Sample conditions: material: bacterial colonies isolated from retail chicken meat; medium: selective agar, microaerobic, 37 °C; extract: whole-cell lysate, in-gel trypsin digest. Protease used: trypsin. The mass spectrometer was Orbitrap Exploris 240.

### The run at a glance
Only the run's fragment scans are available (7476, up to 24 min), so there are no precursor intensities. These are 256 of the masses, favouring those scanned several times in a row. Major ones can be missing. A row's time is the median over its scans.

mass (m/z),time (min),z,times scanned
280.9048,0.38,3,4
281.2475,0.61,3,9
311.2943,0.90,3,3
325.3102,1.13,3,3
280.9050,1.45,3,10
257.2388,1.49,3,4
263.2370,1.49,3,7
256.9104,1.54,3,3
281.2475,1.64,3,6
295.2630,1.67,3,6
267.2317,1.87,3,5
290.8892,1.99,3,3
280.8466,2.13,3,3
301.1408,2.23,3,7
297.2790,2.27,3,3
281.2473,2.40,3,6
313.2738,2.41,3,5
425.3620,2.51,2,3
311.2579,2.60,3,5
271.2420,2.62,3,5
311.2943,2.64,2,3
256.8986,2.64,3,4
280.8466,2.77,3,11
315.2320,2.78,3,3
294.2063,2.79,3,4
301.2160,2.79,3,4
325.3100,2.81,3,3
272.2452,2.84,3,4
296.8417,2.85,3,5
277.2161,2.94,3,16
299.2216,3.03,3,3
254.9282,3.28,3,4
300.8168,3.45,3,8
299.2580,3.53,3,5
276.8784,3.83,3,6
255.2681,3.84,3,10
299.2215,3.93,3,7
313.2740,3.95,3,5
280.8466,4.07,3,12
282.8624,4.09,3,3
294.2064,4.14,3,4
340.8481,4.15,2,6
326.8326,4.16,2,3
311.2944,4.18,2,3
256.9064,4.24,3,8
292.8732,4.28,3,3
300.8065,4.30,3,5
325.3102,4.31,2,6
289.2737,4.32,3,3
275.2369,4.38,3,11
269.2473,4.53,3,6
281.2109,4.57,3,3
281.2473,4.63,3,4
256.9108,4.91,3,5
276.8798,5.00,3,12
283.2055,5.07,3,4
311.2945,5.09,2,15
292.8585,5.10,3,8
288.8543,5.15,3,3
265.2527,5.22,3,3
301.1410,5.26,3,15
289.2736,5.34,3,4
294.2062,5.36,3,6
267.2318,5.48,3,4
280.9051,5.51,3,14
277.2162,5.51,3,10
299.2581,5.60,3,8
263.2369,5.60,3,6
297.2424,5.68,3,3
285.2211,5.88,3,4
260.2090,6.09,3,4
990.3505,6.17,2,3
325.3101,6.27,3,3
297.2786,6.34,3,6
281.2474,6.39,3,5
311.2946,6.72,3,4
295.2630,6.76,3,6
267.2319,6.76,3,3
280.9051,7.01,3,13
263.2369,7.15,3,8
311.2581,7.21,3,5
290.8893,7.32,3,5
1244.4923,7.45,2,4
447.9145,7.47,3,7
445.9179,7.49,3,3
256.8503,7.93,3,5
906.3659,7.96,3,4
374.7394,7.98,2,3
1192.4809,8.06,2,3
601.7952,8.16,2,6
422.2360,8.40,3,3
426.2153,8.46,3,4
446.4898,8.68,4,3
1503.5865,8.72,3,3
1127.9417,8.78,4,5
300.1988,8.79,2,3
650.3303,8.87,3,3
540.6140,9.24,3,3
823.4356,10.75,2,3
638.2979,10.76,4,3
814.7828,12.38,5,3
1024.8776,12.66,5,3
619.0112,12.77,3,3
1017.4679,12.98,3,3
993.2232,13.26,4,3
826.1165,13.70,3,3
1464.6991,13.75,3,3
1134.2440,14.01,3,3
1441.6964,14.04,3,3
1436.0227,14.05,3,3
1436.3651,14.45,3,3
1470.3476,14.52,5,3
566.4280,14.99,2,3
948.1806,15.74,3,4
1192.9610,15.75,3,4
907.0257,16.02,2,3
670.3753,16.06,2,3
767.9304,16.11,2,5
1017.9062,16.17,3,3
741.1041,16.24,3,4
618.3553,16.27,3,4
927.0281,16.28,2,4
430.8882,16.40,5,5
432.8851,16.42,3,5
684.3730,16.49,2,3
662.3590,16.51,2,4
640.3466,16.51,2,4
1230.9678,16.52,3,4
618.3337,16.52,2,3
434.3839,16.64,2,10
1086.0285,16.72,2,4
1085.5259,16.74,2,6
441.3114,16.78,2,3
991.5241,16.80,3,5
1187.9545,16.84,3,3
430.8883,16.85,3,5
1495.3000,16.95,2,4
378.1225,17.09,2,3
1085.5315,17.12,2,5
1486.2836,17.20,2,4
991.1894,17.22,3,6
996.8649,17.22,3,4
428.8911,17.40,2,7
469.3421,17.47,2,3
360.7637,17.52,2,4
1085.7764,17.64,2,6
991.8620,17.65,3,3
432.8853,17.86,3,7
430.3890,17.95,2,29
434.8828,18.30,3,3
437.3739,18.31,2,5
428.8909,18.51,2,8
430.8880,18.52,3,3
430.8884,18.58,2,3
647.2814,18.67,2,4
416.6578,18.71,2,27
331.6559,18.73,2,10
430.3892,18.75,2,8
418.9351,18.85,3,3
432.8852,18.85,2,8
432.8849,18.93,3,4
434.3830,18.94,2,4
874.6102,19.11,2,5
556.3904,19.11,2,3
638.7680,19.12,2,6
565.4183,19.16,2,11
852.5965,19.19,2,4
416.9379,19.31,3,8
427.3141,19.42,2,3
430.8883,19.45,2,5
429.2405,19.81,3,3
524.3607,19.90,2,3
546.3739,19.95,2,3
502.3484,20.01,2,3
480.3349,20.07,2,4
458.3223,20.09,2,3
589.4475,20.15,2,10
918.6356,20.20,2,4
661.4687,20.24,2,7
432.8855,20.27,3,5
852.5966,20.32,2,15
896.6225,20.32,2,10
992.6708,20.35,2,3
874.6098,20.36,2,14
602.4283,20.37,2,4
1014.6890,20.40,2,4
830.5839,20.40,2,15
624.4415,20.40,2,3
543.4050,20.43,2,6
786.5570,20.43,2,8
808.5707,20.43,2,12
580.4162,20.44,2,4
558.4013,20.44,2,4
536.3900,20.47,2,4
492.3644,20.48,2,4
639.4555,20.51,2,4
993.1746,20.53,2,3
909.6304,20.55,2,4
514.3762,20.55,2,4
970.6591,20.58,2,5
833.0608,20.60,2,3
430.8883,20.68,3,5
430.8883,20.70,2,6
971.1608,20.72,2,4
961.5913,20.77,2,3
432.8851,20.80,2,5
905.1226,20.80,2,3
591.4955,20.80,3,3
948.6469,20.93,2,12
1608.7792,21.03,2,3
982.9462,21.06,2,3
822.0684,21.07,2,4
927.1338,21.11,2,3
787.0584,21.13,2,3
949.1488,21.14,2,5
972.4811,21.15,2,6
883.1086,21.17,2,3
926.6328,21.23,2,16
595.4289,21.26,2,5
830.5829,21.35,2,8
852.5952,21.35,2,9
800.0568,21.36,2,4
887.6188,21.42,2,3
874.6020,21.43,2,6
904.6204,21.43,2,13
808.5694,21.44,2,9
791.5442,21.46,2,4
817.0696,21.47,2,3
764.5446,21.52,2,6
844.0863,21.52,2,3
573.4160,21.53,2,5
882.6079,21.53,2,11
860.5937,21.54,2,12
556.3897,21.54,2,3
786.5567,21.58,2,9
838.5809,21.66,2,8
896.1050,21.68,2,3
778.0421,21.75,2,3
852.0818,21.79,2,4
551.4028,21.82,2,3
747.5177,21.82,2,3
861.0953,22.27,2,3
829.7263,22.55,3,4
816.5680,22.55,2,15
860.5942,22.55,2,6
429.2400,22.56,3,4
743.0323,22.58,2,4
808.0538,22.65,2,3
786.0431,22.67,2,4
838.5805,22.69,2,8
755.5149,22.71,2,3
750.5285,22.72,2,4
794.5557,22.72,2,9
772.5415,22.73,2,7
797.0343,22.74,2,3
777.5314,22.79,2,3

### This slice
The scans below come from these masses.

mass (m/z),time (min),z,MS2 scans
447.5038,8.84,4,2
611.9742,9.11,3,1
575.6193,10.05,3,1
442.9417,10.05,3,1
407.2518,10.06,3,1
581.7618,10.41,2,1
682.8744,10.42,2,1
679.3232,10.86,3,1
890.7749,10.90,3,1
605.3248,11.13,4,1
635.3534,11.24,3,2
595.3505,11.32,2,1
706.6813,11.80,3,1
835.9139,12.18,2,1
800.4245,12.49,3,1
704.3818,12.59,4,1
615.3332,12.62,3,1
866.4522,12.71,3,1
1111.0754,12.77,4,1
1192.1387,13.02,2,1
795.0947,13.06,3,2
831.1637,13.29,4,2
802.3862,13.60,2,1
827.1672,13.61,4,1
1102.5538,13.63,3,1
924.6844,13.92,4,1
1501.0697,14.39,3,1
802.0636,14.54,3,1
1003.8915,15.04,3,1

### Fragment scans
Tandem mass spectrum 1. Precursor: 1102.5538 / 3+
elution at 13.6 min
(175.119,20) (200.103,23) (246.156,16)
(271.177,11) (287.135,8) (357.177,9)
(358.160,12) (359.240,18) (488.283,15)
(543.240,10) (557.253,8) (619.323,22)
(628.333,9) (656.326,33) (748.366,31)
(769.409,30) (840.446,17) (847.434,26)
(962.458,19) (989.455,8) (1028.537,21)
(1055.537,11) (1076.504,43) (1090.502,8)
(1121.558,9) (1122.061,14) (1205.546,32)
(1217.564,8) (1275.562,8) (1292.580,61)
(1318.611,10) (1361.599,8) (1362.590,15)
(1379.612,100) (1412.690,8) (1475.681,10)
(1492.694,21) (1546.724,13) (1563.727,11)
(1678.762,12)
ID: AMYDQTLKLPFMPLWSFAHPQAIDLSER [60%]
Fragment matches:
mz,ion
175.119,y1
287.135,y2-NH3
1028.537,y9
1121.558,y19(2+)
1122.061,y19(2+) iso1

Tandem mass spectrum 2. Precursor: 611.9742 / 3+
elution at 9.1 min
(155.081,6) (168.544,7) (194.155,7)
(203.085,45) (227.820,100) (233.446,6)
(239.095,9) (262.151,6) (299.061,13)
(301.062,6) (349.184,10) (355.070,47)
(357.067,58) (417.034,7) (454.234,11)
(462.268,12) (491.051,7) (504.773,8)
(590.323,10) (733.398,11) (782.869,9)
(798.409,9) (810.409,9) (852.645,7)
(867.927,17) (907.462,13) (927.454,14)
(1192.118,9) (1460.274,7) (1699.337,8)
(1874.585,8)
ID: VGLGREGEEPGYQISSR [99%]
Fragment matches:
mz,ion
262.151,y2
349.184,y3
454.234,y8(2+)
462.268,y4
590.323,y5
782.869,y14(2+)
798.409,b8
810.409,y7
867.927,y16(2+)
907.462,y8
927.454,b9

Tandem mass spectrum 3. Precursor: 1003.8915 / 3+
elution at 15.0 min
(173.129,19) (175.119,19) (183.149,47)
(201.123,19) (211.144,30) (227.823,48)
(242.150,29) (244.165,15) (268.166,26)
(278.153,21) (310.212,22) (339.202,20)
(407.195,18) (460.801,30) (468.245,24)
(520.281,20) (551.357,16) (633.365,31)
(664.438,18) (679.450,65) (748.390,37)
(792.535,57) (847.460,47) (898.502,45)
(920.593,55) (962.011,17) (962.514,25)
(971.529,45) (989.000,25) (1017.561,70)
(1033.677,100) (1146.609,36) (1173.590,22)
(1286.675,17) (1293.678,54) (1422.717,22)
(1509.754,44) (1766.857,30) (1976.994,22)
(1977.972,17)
ID: LGAKPLVIQLPIGAESEFEGIVDLLEMK [99%]
Fragment matches:
mz,ion
183.149,int PL-CO
211.144,int PL
242.150,b3
268.166,int PIG
278.153,y2
310.212,int PLV
339.202,int QLP
407.195,y3
460.801,b9(2+)
468.245,int PIGAE
520.281,y4
551.357,int PLVIQ
633.365,y5
664.438,int PLVIQL
679.450,b7
748.390,y6
792.535,b8
847.460,y7
920.593,b9
989.000,y18(2+)
1017.561,y9
1033.677,b10
1146.609,y10
1293.678,y11
1422.717,y12
1509.754,y13
1766.857,y16
1976.994,y18

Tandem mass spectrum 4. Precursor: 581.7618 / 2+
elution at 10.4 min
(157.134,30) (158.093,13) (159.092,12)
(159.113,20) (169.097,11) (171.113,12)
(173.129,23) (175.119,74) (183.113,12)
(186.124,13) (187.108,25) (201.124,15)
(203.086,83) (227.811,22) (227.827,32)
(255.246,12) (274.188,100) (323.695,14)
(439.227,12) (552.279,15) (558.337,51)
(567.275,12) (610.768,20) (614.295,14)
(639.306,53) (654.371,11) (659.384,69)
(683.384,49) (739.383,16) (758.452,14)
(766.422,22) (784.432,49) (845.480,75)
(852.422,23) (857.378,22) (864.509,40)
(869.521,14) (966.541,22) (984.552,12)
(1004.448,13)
ID: SAFNEEYFR [90%]
Fragment matches:
mz,ion
158.093,y1-NH3
175.119,y1
614.295,y4
857.378,y6
1004.448,y7

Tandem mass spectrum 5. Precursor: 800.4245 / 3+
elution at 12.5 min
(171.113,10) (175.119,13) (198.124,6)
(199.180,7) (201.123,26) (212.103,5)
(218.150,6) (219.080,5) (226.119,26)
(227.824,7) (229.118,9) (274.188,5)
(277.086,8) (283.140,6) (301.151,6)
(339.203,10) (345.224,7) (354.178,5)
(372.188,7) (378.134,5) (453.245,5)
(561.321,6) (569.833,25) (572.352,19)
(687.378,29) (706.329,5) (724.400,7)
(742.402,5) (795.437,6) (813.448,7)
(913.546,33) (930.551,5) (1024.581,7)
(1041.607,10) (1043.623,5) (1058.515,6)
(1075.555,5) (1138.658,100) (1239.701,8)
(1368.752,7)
ID: VAGTAAASLAAM[Oxidation]ETPQLIDNLAVR [99%]
Fragment matches:
mz,ion
171.113,b2
175.119,y1
198.124,int PQ-CO
201.123,int SL
219.080,int AM[Oxidation]
226.119,int PQ
229.118,int ID
274.188,y2
277.086,int M[Oxidation]E
301.151,int AGTA
339.203,int PQL
345.224,y3
378.134,int M[Oxidation]ET
453.245,b6-H2O
561.321,y10-NH3(2+)
569.833,y10(2+)
572.352,y5
687.378,y6
724.400,b9-H2O
742.402,b9
795.437,b10-H2O
813.448,b10
913.546,y8
1024.581,y9-NH3
1041.607,y9
1138.658,y10
1239.701,y11
1368.752,y12

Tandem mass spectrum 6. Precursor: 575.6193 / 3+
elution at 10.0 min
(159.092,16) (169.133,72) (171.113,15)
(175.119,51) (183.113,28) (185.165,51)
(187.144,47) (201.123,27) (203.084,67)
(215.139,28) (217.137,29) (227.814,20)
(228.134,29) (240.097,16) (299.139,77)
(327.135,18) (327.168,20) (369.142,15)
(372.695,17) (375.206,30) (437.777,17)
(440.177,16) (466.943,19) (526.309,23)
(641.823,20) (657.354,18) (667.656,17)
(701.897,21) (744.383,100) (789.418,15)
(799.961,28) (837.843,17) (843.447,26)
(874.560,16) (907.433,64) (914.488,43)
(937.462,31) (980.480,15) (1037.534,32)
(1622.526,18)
ID: YYVQEQAVSMTLHR [99%]
Fragment matches:
mz,ion
175.119,y1
299.139,a2
327.135,b2
372.695,y6(2+)
526.309,y4
657.354,y5
744.383,y6
843.447,y7
914.488,y8

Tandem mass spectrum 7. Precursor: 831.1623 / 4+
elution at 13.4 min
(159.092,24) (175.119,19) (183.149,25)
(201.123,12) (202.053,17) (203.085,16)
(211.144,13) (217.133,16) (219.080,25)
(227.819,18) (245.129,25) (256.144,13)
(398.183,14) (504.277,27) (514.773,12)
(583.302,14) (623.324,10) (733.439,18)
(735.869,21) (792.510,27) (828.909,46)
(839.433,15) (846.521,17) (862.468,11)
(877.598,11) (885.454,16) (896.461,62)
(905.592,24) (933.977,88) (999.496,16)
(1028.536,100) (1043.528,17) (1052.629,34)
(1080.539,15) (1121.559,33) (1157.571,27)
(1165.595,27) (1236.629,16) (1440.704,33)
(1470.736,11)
ID: AM[Oxidation]YDQTLKLPFMPLWSFAHPQAIDLSER [90%]
Fragment matches:
mz,ion
159.092,imm W
175.119,y1
183.149,int LP-CO
201.123,int LS
211.144,int LP
217.133,int PF-CO
219.080,b2
245.129,int PF
504.277,y4
514.773,y9(2+)
583.302,y10(2+)
735.869,y13(2+)
828.909,y14(2+)
885.454,y15(2+)
933.977,y16(2+)
999.496,y17(2+)
1028.536,y9
1080.539,b9
1121.559,y19(2+)
1165.595,y10
1236.629,y11
1470.736,y13
Probable second peptide in the scan: RPVGVILGIM[Oxidation]PWNFPYYQVAR [z=3] - b8 792.510, y7 896.461, b9 905.592, y8 1043.528, b10 1052.629, y9 1157.571, y11 1440.704

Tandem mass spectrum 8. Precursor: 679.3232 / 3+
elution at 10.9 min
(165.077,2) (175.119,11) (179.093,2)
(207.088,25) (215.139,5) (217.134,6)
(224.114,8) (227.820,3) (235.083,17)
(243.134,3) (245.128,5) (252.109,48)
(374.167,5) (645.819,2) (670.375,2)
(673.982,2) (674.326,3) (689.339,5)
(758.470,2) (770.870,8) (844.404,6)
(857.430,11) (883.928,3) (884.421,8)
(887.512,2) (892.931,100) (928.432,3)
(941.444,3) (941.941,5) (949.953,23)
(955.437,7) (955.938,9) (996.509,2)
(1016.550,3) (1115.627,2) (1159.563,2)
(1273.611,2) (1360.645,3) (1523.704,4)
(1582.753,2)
ID: HNPFYSNYRPQFYFR [99%]
Fragment matches:
mz,ion
175.119,y1
217.134,int PF-CO
224.114,a2
235.083,b2-NH3
245.128,int PF
252.109,b2
645.819,y9(2+)
689.339,y10(2+)
770.870,y11(2+)
844.404,y12(2+)
857.430,y6
883.928,y13-H2O(2+)
884.421,y13-NH3(2+)
892.931,y13(2+)
941.444,y14-NH3(2+)
941.941,y14-NH3(2+) iso1
949.953,y14(2+)
996.509,y7-NH3
1159.563,y8-NH3
1273.611,y9-NH3
1360.645,y10-NH3
1523.704,y11-NH3

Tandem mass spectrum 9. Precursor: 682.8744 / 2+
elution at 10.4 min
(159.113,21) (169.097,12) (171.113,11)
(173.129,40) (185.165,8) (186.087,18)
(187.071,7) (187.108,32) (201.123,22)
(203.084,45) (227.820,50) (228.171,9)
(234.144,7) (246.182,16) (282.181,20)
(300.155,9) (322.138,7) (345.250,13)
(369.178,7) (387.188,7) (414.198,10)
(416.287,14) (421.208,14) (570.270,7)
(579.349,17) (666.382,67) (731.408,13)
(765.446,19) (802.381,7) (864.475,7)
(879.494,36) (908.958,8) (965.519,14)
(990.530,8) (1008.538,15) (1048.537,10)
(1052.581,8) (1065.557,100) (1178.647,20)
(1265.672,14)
ID: VSLGENVSYAVVK [99%]
Fragment matches:
mz,ion
159.113,a2
169.097,b2-H2O
171.113,int LG
173.129,int SL-CO
187.071,int GE
187.108,b2
201.123,int SL
228.171,y2-H2O
246.182,y2
282.181,b3-H2O
300.155,int LGE
322.138,int SYA
345.250,y3
387.188,int SLGE
414.198,int LGEN
416.287,y4
421.208,int VSYA
579.349,y5
666.382,y6
765.446,y7
879.494,y8
990.530,y9-H2O
1008.538,y9
1048.537,y10-NH3
1065.557,y10
1178.647,y11
1265.672,y12

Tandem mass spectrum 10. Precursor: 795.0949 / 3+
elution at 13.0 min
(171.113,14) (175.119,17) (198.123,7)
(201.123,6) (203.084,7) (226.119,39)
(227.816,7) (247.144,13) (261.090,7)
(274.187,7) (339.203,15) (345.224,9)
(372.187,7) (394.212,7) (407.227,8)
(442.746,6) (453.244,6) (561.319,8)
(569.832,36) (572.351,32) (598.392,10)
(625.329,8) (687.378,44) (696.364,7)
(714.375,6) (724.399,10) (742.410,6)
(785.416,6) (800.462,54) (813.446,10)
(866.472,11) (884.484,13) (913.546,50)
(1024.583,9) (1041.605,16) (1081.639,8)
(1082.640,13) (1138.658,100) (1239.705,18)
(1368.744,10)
Against scan 5, this peptide measures about 15.99 Da lighter. Shared peaks include that scan's y5, y6, y8, y9, y10, y10(2+), y11 and y12.
ID: VAGTAAASLAAMETPQLIDNLAVR [99%]
Fragment matches:
mz,ion
171.113,b2
175.119,y1
198.123,int PQ-CO
201.123,int SL
203.084,int AM
226.119,int PQ
261.090,int ME
274.187,y2
339.203,int PQL
345.224,y3
453.244,b6-H2O
561.319,y10-NH3(2+)
569.832,y10(2+)
572.351,y5
687.378,y6
724.399,b9-H2O
742.410,b9
800.462,y7
813.446,b10
866.472,b11-H2O
884.484,b11
913.546,y8
1024.583,y9-NH3
1041.605,y9
1138.658,y10
1239.705,y11
1368.744,y12

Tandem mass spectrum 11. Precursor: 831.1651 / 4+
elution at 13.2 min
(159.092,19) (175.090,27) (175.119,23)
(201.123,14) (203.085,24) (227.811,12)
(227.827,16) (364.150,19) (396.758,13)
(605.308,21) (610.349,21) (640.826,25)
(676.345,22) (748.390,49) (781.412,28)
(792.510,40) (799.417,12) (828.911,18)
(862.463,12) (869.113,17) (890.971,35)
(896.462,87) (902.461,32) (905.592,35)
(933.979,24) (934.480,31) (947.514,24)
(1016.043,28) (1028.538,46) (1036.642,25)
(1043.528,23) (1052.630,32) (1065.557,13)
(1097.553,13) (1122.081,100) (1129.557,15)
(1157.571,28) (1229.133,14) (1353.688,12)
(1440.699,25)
The same precursor as scan 7 and at about the same time. A modification may sit on another residue here, which would move the fragments between the two sites. Recurring here: scan 7's y1, y9, y14(2+) and y16(2+).
ID: AMYDQTLKLPFM[Oxidation]PLWSFAHPQAIDLSER [90%]
Fragment matches:
mz,ion
159.092,imm W
175.090,a2
175.119,y1
203.085,b2
828.911,y14(2+)
933.979,y16(2+)
934.480,y16(2+) iso1
1028.538,y9
1097.553,y19-CH4SO(2+)
1129.557,y19(2+)
Probable second peptide in the scan: RPVGVILGIM[Oxidation]PWNFPYYQVAR [z=3] - b8 792.510, y7 896.462, b9 905.592, y8 1043.528, b10 1052.630, y9 1157.571, y11 1440.699

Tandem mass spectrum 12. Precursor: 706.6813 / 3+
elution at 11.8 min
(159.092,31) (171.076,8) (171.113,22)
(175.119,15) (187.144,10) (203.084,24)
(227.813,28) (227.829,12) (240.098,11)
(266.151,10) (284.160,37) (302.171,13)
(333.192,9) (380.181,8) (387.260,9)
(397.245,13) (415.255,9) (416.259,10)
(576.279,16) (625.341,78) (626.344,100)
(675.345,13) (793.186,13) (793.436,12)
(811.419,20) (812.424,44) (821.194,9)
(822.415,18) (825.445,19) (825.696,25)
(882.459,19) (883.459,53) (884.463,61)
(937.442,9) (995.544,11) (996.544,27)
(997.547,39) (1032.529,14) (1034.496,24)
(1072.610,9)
ID: AVEQWLKDNPDFVDQWK [90%]
Fragment matches:
mz,ion
159.092,imm W
171.113,b2
333.192,y2
576.279,y4
675.345,y5
822.415,y6
937.442,y7
1034.496,y8
Probable second peptide in the scan: LSTIIAWPAPNAR [z=2] - y1 175.119, b3 302.171, b4 415.255, y6 625.341, y7 811.419, y8 882.459, y9 995.544

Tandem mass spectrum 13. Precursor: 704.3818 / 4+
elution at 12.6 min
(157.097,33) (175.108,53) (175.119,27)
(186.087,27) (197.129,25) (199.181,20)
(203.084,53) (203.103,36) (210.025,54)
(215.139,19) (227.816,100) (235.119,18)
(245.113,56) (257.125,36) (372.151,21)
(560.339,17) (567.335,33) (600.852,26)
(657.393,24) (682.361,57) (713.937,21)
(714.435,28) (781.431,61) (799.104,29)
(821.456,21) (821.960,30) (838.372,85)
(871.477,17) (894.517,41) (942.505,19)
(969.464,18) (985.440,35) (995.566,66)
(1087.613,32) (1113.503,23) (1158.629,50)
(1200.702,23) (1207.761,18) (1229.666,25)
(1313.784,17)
ID: TTFAPHIDSGDFVIIINADKVALTGAK [90%]
Fragment matches:
mz,ion
175.108,a2
203.103,b2
560.339,y6
600.852,y12(2+)
657.393,y13(2+)
713.937,y14(2+)
714.435,y14(2+) iso1
871.477,y25(3+)
894.517,y17(2+)
1087.613,y11
1200.702,y12
1313.784,y13

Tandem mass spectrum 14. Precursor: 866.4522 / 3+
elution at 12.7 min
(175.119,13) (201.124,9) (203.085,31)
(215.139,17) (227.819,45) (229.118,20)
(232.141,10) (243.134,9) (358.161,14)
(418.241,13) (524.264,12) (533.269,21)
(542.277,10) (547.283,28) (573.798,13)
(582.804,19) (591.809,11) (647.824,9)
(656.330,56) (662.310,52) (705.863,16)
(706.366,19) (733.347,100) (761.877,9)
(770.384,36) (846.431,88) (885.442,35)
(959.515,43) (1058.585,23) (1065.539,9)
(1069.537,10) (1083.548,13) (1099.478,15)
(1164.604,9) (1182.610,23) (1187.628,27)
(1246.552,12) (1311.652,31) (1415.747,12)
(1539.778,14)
ID: EILDSRGNPTVEVEVLLADESVGR [98%]
Fragment matches:
mz,ion
175.119,y1
201.124,int TV
215.139,a2
229.118,int LD
232.141,y2
243.134,b2
358.161,int EVE
418.241,y4
533.269,b10-H2O(2+)
542.277,b10(2+)
547.283,y5
582.804,b11-H2O(2+)
591.809,b11(2+)
656.330,b12(2+)
662.310,y6
705.863,b13(2+)
706.366,b13(2+) iso1
733.347,y7
761.877,b14-NH3(2+)
770.384,b14(2+)
846.431,y8
885.442,b8
959.515,y9
1058.585,y10
1065.539,b10-H2O
1083.548,b10
1164.604,b11-H2O
1182.610,b11
1187.628,y11
1311.652,b12
1415.747,y13
1539.778,b14

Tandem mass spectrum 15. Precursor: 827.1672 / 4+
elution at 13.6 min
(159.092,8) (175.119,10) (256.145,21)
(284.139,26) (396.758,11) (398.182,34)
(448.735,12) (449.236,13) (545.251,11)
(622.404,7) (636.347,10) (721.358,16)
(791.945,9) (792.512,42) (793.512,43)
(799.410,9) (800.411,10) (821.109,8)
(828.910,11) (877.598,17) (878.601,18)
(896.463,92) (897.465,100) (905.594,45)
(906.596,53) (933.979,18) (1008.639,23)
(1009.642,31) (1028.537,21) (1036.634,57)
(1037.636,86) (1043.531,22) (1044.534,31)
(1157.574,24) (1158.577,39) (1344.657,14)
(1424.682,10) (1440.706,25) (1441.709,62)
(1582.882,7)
Against scan 7, this peptide measures about 15.98 Da lighter. Recurring here: that scan's y1, y9, y14(2+) and y16(2+).
ID: AMYDQTLKLPFMPLWSFAHPQAIDLSER [60%]
Fragment matches:
mz,ion
159.092,imm W
175.119,y1
828.910,y14(2+)
896.463,b23(3+)
933.979,y16(2+)
1028.537,y9
Probable second peptide in the scan: RPVGVILGIMPWNFPYYQVAR [z=3] - b6 622.404, y5 636.347, b8 792.512, y6 799.410, b9 905.594, b10 1036.634, y8 1043.531, y9 1157.574, y11 1440.706

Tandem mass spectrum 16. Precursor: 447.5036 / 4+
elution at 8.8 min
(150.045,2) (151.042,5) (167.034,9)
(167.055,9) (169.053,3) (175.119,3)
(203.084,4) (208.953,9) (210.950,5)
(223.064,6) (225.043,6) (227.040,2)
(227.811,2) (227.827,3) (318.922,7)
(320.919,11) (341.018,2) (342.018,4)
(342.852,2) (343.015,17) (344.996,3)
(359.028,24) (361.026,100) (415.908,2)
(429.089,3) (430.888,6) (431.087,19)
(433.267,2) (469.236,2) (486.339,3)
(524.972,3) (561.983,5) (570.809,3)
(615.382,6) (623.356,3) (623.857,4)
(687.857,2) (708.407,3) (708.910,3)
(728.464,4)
ID: SQGVGIHDKHIEVIVR [90%]
Fragment matches:
mz,ion
175.119,y1
415.908,y10(3+)
433.267,y7(2+)
486.339,y4
615.382,y5
623.356,y10(2+)
623.857,y10(2+) iso1
708.407,y12(2+)
708.910,y12(2+) iso1
728.464,y6

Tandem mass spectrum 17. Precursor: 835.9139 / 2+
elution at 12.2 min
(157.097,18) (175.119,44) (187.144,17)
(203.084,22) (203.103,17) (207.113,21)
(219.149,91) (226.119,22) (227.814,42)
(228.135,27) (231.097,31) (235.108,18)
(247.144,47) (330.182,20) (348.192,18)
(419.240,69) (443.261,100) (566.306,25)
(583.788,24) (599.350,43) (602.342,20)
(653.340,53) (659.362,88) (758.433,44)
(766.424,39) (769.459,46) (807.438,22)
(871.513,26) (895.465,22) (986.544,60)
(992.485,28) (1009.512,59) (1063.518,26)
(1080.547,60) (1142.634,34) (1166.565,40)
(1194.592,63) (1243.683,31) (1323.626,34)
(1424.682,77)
ID: FVTENANELSFPFR [99%]
Fragment matches:
mz,ion
175.119,y1
203.103,int TE-CO
207.113,int SF-CO
219.149,a2
231.097,int TE
235.108,int SF
247.144,b2
330.182,b3-H2O
348.192,b3
419.240,y3
566.306,y4
653.340,y5
766.424,y6
895.465,y7
992.485,y8-NH3
1009.512,y8
1063.518,y9-NH3
1080.547,y9
1194.592,y10
1323.626,y11
1424.682,y12

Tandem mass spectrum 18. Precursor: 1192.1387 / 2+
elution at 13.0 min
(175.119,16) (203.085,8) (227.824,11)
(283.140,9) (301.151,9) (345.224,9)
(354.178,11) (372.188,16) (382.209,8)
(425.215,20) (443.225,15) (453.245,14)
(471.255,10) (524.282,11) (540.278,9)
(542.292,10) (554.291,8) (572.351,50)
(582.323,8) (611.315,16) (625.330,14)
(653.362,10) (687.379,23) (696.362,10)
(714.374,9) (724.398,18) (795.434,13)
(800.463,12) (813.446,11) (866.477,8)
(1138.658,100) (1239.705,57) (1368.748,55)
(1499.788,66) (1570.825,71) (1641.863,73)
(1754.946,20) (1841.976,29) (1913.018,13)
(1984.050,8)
The same neutral mass as scan 10, at another charge and at about the same time. Shared peaks include that scan's y1, y3, y5, y6, y7, y10, y11 and y12.
ID: VAGTAAASLAAMETPQLIDNLAVR [99%]
Fragment matches:
mz,ion
175.119,y1
203.085,int AM
301.151,int AGTA
345.224,y3
382.209,b5-H2O
453.245,b6-H2O
471.255,b6
524.282,b7-H2O
542.292,b7
572.351,y5
611.315,b8-H2O
687.379,y6
724.398,b9-H2O
795.434,b10-H2O
800.463,y7
813.446,b10
866.477,b11-H2O
1138.658,y10
1239.705,y11
1368.748,y12
1499.788,y13
1570.825,y14
1641.863,y15
1754.946,y16
1841.976,y17
1913.018,y18
1984.050,y19

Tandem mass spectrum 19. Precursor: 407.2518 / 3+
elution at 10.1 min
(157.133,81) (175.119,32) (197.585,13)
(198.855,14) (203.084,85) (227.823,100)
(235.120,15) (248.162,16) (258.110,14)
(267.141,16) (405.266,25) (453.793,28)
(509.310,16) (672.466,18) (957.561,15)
ID: ALEPHVLVLTK [90%]
Fragment matches:
mz,ion
157.133,a2
248.162,y2
405.266,y7(2+)
453.793,y8(2+)
509.310,y9-H2O(2+)
672.466,y6

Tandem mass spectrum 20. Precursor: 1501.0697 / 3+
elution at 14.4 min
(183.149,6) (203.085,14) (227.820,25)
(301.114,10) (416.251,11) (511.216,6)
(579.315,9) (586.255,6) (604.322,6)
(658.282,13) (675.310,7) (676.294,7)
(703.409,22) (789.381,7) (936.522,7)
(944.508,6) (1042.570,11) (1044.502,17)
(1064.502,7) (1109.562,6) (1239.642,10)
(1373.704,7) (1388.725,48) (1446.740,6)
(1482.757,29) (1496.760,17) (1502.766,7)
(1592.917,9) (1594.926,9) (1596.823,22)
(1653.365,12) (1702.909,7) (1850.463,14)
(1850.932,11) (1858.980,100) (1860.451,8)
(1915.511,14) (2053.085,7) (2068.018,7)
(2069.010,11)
ID: QRYWGEPFPIVYDETGTPIALPDEMLPVELPEVDNFAPR [60%]
Fragment matches:
mz,ion
604.322,y5
1044.502,y9
1064.502,b8
1373.704,b11
1482.757,y13
2068.018,y18
2069.010,y18 iso1

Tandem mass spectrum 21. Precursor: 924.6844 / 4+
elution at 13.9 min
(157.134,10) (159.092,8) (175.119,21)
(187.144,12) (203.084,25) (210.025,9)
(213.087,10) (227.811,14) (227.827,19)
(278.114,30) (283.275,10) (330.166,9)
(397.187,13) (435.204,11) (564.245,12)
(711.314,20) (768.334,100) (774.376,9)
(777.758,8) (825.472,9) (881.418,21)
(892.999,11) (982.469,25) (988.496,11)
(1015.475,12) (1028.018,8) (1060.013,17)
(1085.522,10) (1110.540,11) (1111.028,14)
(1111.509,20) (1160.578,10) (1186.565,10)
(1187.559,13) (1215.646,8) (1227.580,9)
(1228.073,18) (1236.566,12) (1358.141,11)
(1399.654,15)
ID: GGYFPVSPQDKFADIRDQMSMTLETIGFEMER [90%]
Fragment matches:
mz,ion
175.119,y1
278.114,b3
435.204,y3
564.245,y4
711.314,y5
768.334,y6
881.418,y7
982.469,y8
1111.509,y9
1236.566,b22(2+)
1399.654,b25-NH3(2+)

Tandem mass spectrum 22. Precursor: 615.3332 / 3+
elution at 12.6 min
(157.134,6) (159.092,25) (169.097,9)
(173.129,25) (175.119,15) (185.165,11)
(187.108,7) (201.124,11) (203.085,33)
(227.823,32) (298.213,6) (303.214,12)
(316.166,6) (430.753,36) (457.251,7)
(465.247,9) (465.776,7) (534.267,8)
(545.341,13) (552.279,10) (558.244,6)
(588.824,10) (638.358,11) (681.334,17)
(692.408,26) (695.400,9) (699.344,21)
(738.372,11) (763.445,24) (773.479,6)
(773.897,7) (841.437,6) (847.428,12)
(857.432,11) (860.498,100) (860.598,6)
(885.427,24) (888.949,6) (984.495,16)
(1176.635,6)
ID: DVIHSFWVPAFLEKR [99%]
Fragment matches:
mz,ion
159.092,imm W
169.097,int PA
175.119,y1
187.108,a2
303.214,y2
316.166,int PAF
430.753,y7(2+)
465.247,b4
534.267,b5-H2O
545.341,y4
552.279,b5
558.244,int HSFW
681.334,b6-H2O
692.408,y5
699.344,b6
763.445,y6
857.432,a7
860.498,y7
885.427,b7
984.495,b8

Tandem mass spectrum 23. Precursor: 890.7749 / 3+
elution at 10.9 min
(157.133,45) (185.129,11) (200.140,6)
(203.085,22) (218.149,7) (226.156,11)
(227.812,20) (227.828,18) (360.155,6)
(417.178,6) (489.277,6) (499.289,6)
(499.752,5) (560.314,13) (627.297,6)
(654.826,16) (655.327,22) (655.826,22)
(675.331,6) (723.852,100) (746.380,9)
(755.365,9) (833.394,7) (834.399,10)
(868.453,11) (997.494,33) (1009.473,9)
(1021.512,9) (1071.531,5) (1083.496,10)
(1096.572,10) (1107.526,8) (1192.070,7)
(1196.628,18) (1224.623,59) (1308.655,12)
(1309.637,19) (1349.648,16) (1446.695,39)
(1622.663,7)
ID: DVRPGETIEVQPPSGSFQADASLGGR [90%]
Fragment matches:
mz,ion
489.277,y5
560.314,y6
627.297,int PGETIE
723.852,y15(2+)
746.380,y8
755.365,b7
868.453,b8
997.494,b9
1021.512,y10
1096.572,b10
1196.628,a11
1224.623,b11
1349.648,y14
1446.695,y15

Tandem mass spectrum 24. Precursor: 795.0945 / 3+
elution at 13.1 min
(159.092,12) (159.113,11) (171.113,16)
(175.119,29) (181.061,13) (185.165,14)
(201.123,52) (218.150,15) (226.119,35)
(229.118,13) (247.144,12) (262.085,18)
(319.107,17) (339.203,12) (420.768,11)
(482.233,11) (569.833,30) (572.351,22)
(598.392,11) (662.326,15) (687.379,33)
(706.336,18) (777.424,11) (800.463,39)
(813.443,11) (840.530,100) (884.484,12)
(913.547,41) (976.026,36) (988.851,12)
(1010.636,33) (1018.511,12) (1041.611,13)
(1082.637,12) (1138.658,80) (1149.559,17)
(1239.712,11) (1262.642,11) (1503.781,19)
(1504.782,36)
Same neutral mass as scan 18, in a different charge state and at about the same time. Shared peaks include that scan's b10, y1, y5, y6, y7, y10 and y11.
ID: VAGTAAASLAAMETPQLIDNLAVR [90%]
Fragment matches:
mz,ion
171.113,b2
175.119,y1
339.203,int PQL
569.833,y10(2+)
572.351,y5
687.379,y6
800.463,y7
813.443,b10
884.484,b11
913.547,y8
1041.611,y9
1138.658,y10
1239.712,y11

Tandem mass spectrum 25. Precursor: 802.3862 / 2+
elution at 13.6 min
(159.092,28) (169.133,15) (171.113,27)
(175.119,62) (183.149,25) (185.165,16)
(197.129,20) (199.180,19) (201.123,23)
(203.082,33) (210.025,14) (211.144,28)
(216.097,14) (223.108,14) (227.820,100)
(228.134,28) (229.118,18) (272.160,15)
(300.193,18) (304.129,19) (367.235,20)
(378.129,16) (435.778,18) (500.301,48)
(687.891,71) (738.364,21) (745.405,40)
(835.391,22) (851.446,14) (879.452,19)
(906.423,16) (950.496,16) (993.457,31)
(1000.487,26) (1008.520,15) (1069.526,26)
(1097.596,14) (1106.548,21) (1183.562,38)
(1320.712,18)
ID: SSFVNSMITSIMMR [90%]
Fragment matches:
mz,ion
175.119,y1
304.129,b3-H2O
738.364,y6
851.446,y7
1069.526,y9
1183.562,y10

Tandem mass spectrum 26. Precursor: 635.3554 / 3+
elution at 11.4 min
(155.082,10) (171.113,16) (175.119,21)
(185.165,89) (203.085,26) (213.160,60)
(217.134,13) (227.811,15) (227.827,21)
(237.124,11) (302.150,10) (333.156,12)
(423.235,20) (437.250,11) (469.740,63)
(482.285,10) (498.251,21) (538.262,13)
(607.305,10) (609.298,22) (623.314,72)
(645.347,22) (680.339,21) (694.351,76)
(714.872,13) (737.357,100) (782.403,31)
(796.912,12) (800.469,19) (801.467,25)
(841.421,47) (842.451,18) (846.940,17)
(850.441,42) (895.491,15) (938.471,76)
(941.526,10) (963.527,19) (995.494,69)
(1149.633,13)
ID: VLVAEDKSVLLGAADTFR [99%]
Fragment matches:
mz,ion
175.119,y1
185.165,a2
213.160,b2
423.235,y3
538.262,y4
609.298,y5
680.339,y6
737.357,y7
796.912,y15(2+)
842.451,b8
850.441,y8
941.526,b9
963.527,y9
1149.633,y11

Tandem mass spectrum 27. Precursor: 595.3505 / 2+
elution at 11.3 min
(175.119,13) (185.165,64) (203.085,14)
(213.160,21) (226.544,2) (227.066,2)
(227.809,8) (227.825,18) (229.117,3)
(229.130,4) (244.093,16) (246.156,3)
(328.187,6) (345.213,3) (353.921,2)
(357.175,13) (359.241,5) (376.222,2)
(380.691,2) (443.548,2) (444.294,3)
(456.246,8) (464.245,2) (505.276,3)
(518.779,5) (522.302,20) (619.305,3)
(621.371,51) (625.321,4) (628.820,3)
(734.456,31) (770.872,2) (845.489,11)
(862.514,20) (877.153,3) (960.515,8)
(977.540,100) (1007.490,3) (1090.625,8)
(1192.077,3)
ID: VIDQIVYLAR [99%]
Fragment matches:
mz,ion
175.119,y1
185.165,a2
213.160,b2
229.117,int ID
229.130,y2-NH3
244.093,int DQ
246.156,y2
328.187,b3
357.175,int IDQ
359.241,y3
376.222,int IVY
456.246,b4
505.276,y4-NH3
522.302,y4
621.371,y5
734.456,y6
845.489,y7-NH3
862.514,y7
960.515,y8-NH3
977.540,y8
1090.625,y9

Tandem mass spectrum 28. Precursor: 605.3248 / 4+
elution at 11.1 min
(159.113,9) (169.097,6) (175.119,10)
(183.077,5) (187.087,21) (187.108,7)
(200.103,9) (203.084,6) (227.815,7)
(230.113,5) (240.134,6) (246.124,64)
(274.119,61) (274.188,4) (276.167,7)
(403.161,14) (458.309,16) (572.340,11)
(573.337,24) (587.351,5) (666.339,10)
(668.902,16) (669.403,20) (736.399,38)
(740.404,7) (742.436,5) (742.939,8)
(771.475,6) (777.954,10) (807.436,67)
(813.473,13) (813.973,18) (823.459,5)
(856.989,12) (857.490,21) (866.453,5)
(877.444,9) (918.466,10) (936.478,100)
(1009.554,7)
ID: HTTQNLTIHAVDPENNFLLIK [60%]
Fragment matches:
mz,ion
666.339,b12(2+)
Probable second peptide in the scan: SWEAYDAIVR [z=2] - y1 175.119, b2 274.119, y2 274.188, b3 403.161, y4 458.309, y5 573.337, y6 736.399, y7 807.436, y8 936.478

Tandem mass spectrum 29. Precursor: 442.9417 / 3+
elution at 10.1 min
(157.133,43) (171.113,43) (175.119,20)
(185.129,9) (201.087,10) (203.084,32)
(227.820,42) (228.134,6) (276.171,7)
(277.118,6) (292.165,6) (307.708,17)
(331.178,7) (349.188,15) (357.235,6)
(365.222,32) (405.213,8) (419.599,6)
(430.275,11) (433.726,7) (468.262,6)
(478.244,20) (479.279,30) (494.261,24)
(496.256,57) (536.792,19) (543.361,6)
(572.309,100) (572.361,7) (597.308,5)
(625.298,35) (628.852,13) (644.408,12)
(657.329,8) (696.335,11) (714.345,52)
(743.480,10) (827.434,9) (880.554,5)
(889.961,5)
ID: APTSVKVTLAALR [85%]
Fragment matches:
mz,ion
175.119,y1
430.275,y4
543.361,y5
644.408,y6
743.480,y7

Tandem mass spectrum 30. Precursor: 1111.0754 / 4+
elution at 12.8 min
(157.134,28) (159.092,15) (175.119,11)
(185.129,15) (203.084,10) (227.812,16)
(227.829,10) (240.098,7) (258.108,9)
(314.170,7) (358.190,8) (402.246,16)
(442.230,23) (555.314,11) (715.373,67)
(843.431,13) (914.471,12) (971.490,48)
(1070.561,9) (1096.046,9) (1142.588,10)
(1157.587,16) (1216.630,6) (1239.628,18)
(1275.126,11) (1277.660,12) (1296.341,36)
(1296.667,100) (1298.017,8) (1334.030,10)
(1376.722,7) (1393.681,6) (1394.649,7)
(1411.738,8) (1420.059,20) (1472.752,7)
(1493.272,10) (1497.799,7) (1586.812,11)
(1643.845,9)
ID: AIEQIGIYQPLRDPSVIEIDSERAQYWLSVGAQPTDQVR [90%]
Fragment matches:
mz,ion
157.134,a2
159.092,imm W
175.119,y1
185.129,b2
240.098,int EQ-H2O
258.108,int EQ
314.170,b3
358.190,y6(2+)
402.246,y3
442.230,b4
555.314,b5
715.373,y6
843.431,y7
914.471,y8
971.490,y9
1070.561,y10
1096.046,y19(2+)
1142.588,y30(3+)
1157.587,y11
1239.628,y32(3+)
1296.341,y34(3+)
1296.667,y34(3+) iso1
1334.030,y35(3+)
1376.722,y36(3+)
1411.738,b25(2+)
1472.752,y26(2+)
1493.272,b26(2+)
1497.799,b13

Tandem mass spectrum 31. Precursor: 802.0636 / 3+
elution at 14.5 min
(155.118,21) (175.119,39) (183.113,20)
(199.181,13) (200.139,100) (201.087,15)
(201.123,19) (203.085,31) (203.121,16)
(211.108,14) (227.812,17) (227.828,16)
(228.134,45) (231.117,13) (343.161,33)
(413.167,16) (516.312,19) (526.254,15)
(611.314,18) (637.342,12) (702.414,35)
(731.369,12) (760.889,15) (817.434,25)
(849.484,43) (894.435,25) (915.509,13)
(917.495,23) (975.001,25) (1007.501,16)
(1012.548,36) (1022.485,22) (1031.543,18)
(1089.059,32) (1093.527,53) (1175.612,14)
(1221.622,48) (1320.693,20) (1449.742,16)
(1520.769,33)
ID: VMIAEGADIAEEYYFSVLLDR [90%]
Fragment matches:
mz,ion
175.119,y1
203.121,a2
231.117,b2
516.312,y4
702.414,y6
849.484,y7
1012.548,y8
1022.485,y18-NH3(2+)
1175.612,y9
Probable second peptide in the scan: NLDLDSIIAEVKAQYEEIANR [z=3] - b2 228.134, b3 343.161, y6 731.369, y7 894.435, y9 1093.527, y10 1221.622, y11 1320.693, y12 1449.742, y13 1520.769

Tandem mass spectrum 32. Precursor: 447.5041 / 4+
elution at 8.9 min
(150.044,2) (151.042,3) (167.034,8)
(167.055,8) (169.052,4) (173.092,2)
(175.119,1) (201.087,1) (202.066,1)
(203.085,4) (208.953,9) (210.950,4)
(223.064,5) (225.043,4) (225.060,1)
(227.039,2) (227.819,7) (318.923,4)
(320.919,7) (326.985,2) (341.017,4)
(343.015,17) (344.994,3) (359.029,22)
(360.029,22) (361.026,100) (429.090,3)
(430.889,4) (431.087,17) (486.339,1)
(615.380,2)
Same precursor as scan 16 and at about the same time. Shared peaks include that scan's y1, y4 and y5.
ID: SQGVGIHDKHIEVIVR [60%]
Fragment matches:
mz,ion
175.119,y1
486.339,y4
615.380,y5

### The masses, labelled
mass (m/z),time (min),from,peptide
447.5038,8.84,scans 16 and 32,SQGVGIHDKHIEVIVR
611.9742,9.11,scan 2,VGLGREGEEPGYQISSR
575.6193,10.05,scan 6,YYVQEQAVSMTLHR
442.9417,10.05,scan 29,APTSVKVTLAALR
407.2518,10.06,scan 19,ALEPHVLVLTK
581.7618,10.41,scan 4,SAFNEEYFR
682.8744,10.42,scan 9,VSLGENVSYAVVK
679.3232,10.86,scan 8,HNPFYSNYRPQFYFR
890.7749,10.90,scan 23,DVRPGETIEVQPPSGSFQADASLGGR
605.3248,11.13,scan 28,HTTQNLTIHAVDPENNFLLIK (uncertain)
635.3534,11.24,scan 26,VLVAEDKSVLLGAADTFR
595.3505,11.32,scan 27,VIDQIVYLAR
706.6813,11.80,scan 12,AVEQWLKDNPDFVDQWK
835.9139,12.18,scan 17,FVTENANELSFPFR
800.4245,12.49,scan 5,VAGTAAASLAAM[Oxidation]ETPQLIDNLAVR
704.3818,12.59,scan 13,TTFAPHIDSGDFVIIINADKVALTGAK
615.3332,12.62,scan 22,DVIHSFWVPAFLEKR
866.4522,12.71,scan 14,EILDSRGNPTVEVEVLLADESVGR
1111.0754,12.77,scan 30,AIEQIGIYQPLRDPSVIEIDSERAQYWLSVGAQPTDQVR
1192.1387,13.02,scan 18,VAGTAAASLAAMETPQLIDNLAVR
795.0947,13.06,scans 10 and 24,VAGTAAASLAAMETPQLIDNLAVR
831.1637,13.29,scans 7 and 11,AM[Oxidation]YDQTLKLPFMPLWSFAHPQAIDLSER
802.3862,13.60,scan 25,SSFVNSMITSIMMR
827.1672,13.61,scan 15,AMYDQTLKLPFMPLWSFAHPQAIDLSER (uncertain)
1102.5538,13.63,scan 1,AMYDQTLKLPFMPLWSFAHPQAIDLSER (uncertain)
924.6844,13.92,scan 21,GGYFPVSPQDKFADIRDQMSMTLETIGFEMER
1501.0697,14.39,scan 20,QRYWGEPFPIVYDETGTPIALPDEMLPVELPEVDNFAPR (uncertain)
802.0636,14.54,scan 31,VMIAEGADIAEEYYFSVLLDR
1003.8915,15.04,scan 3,LGAKPLVIQLPIGAESEFEGIVDLLEMK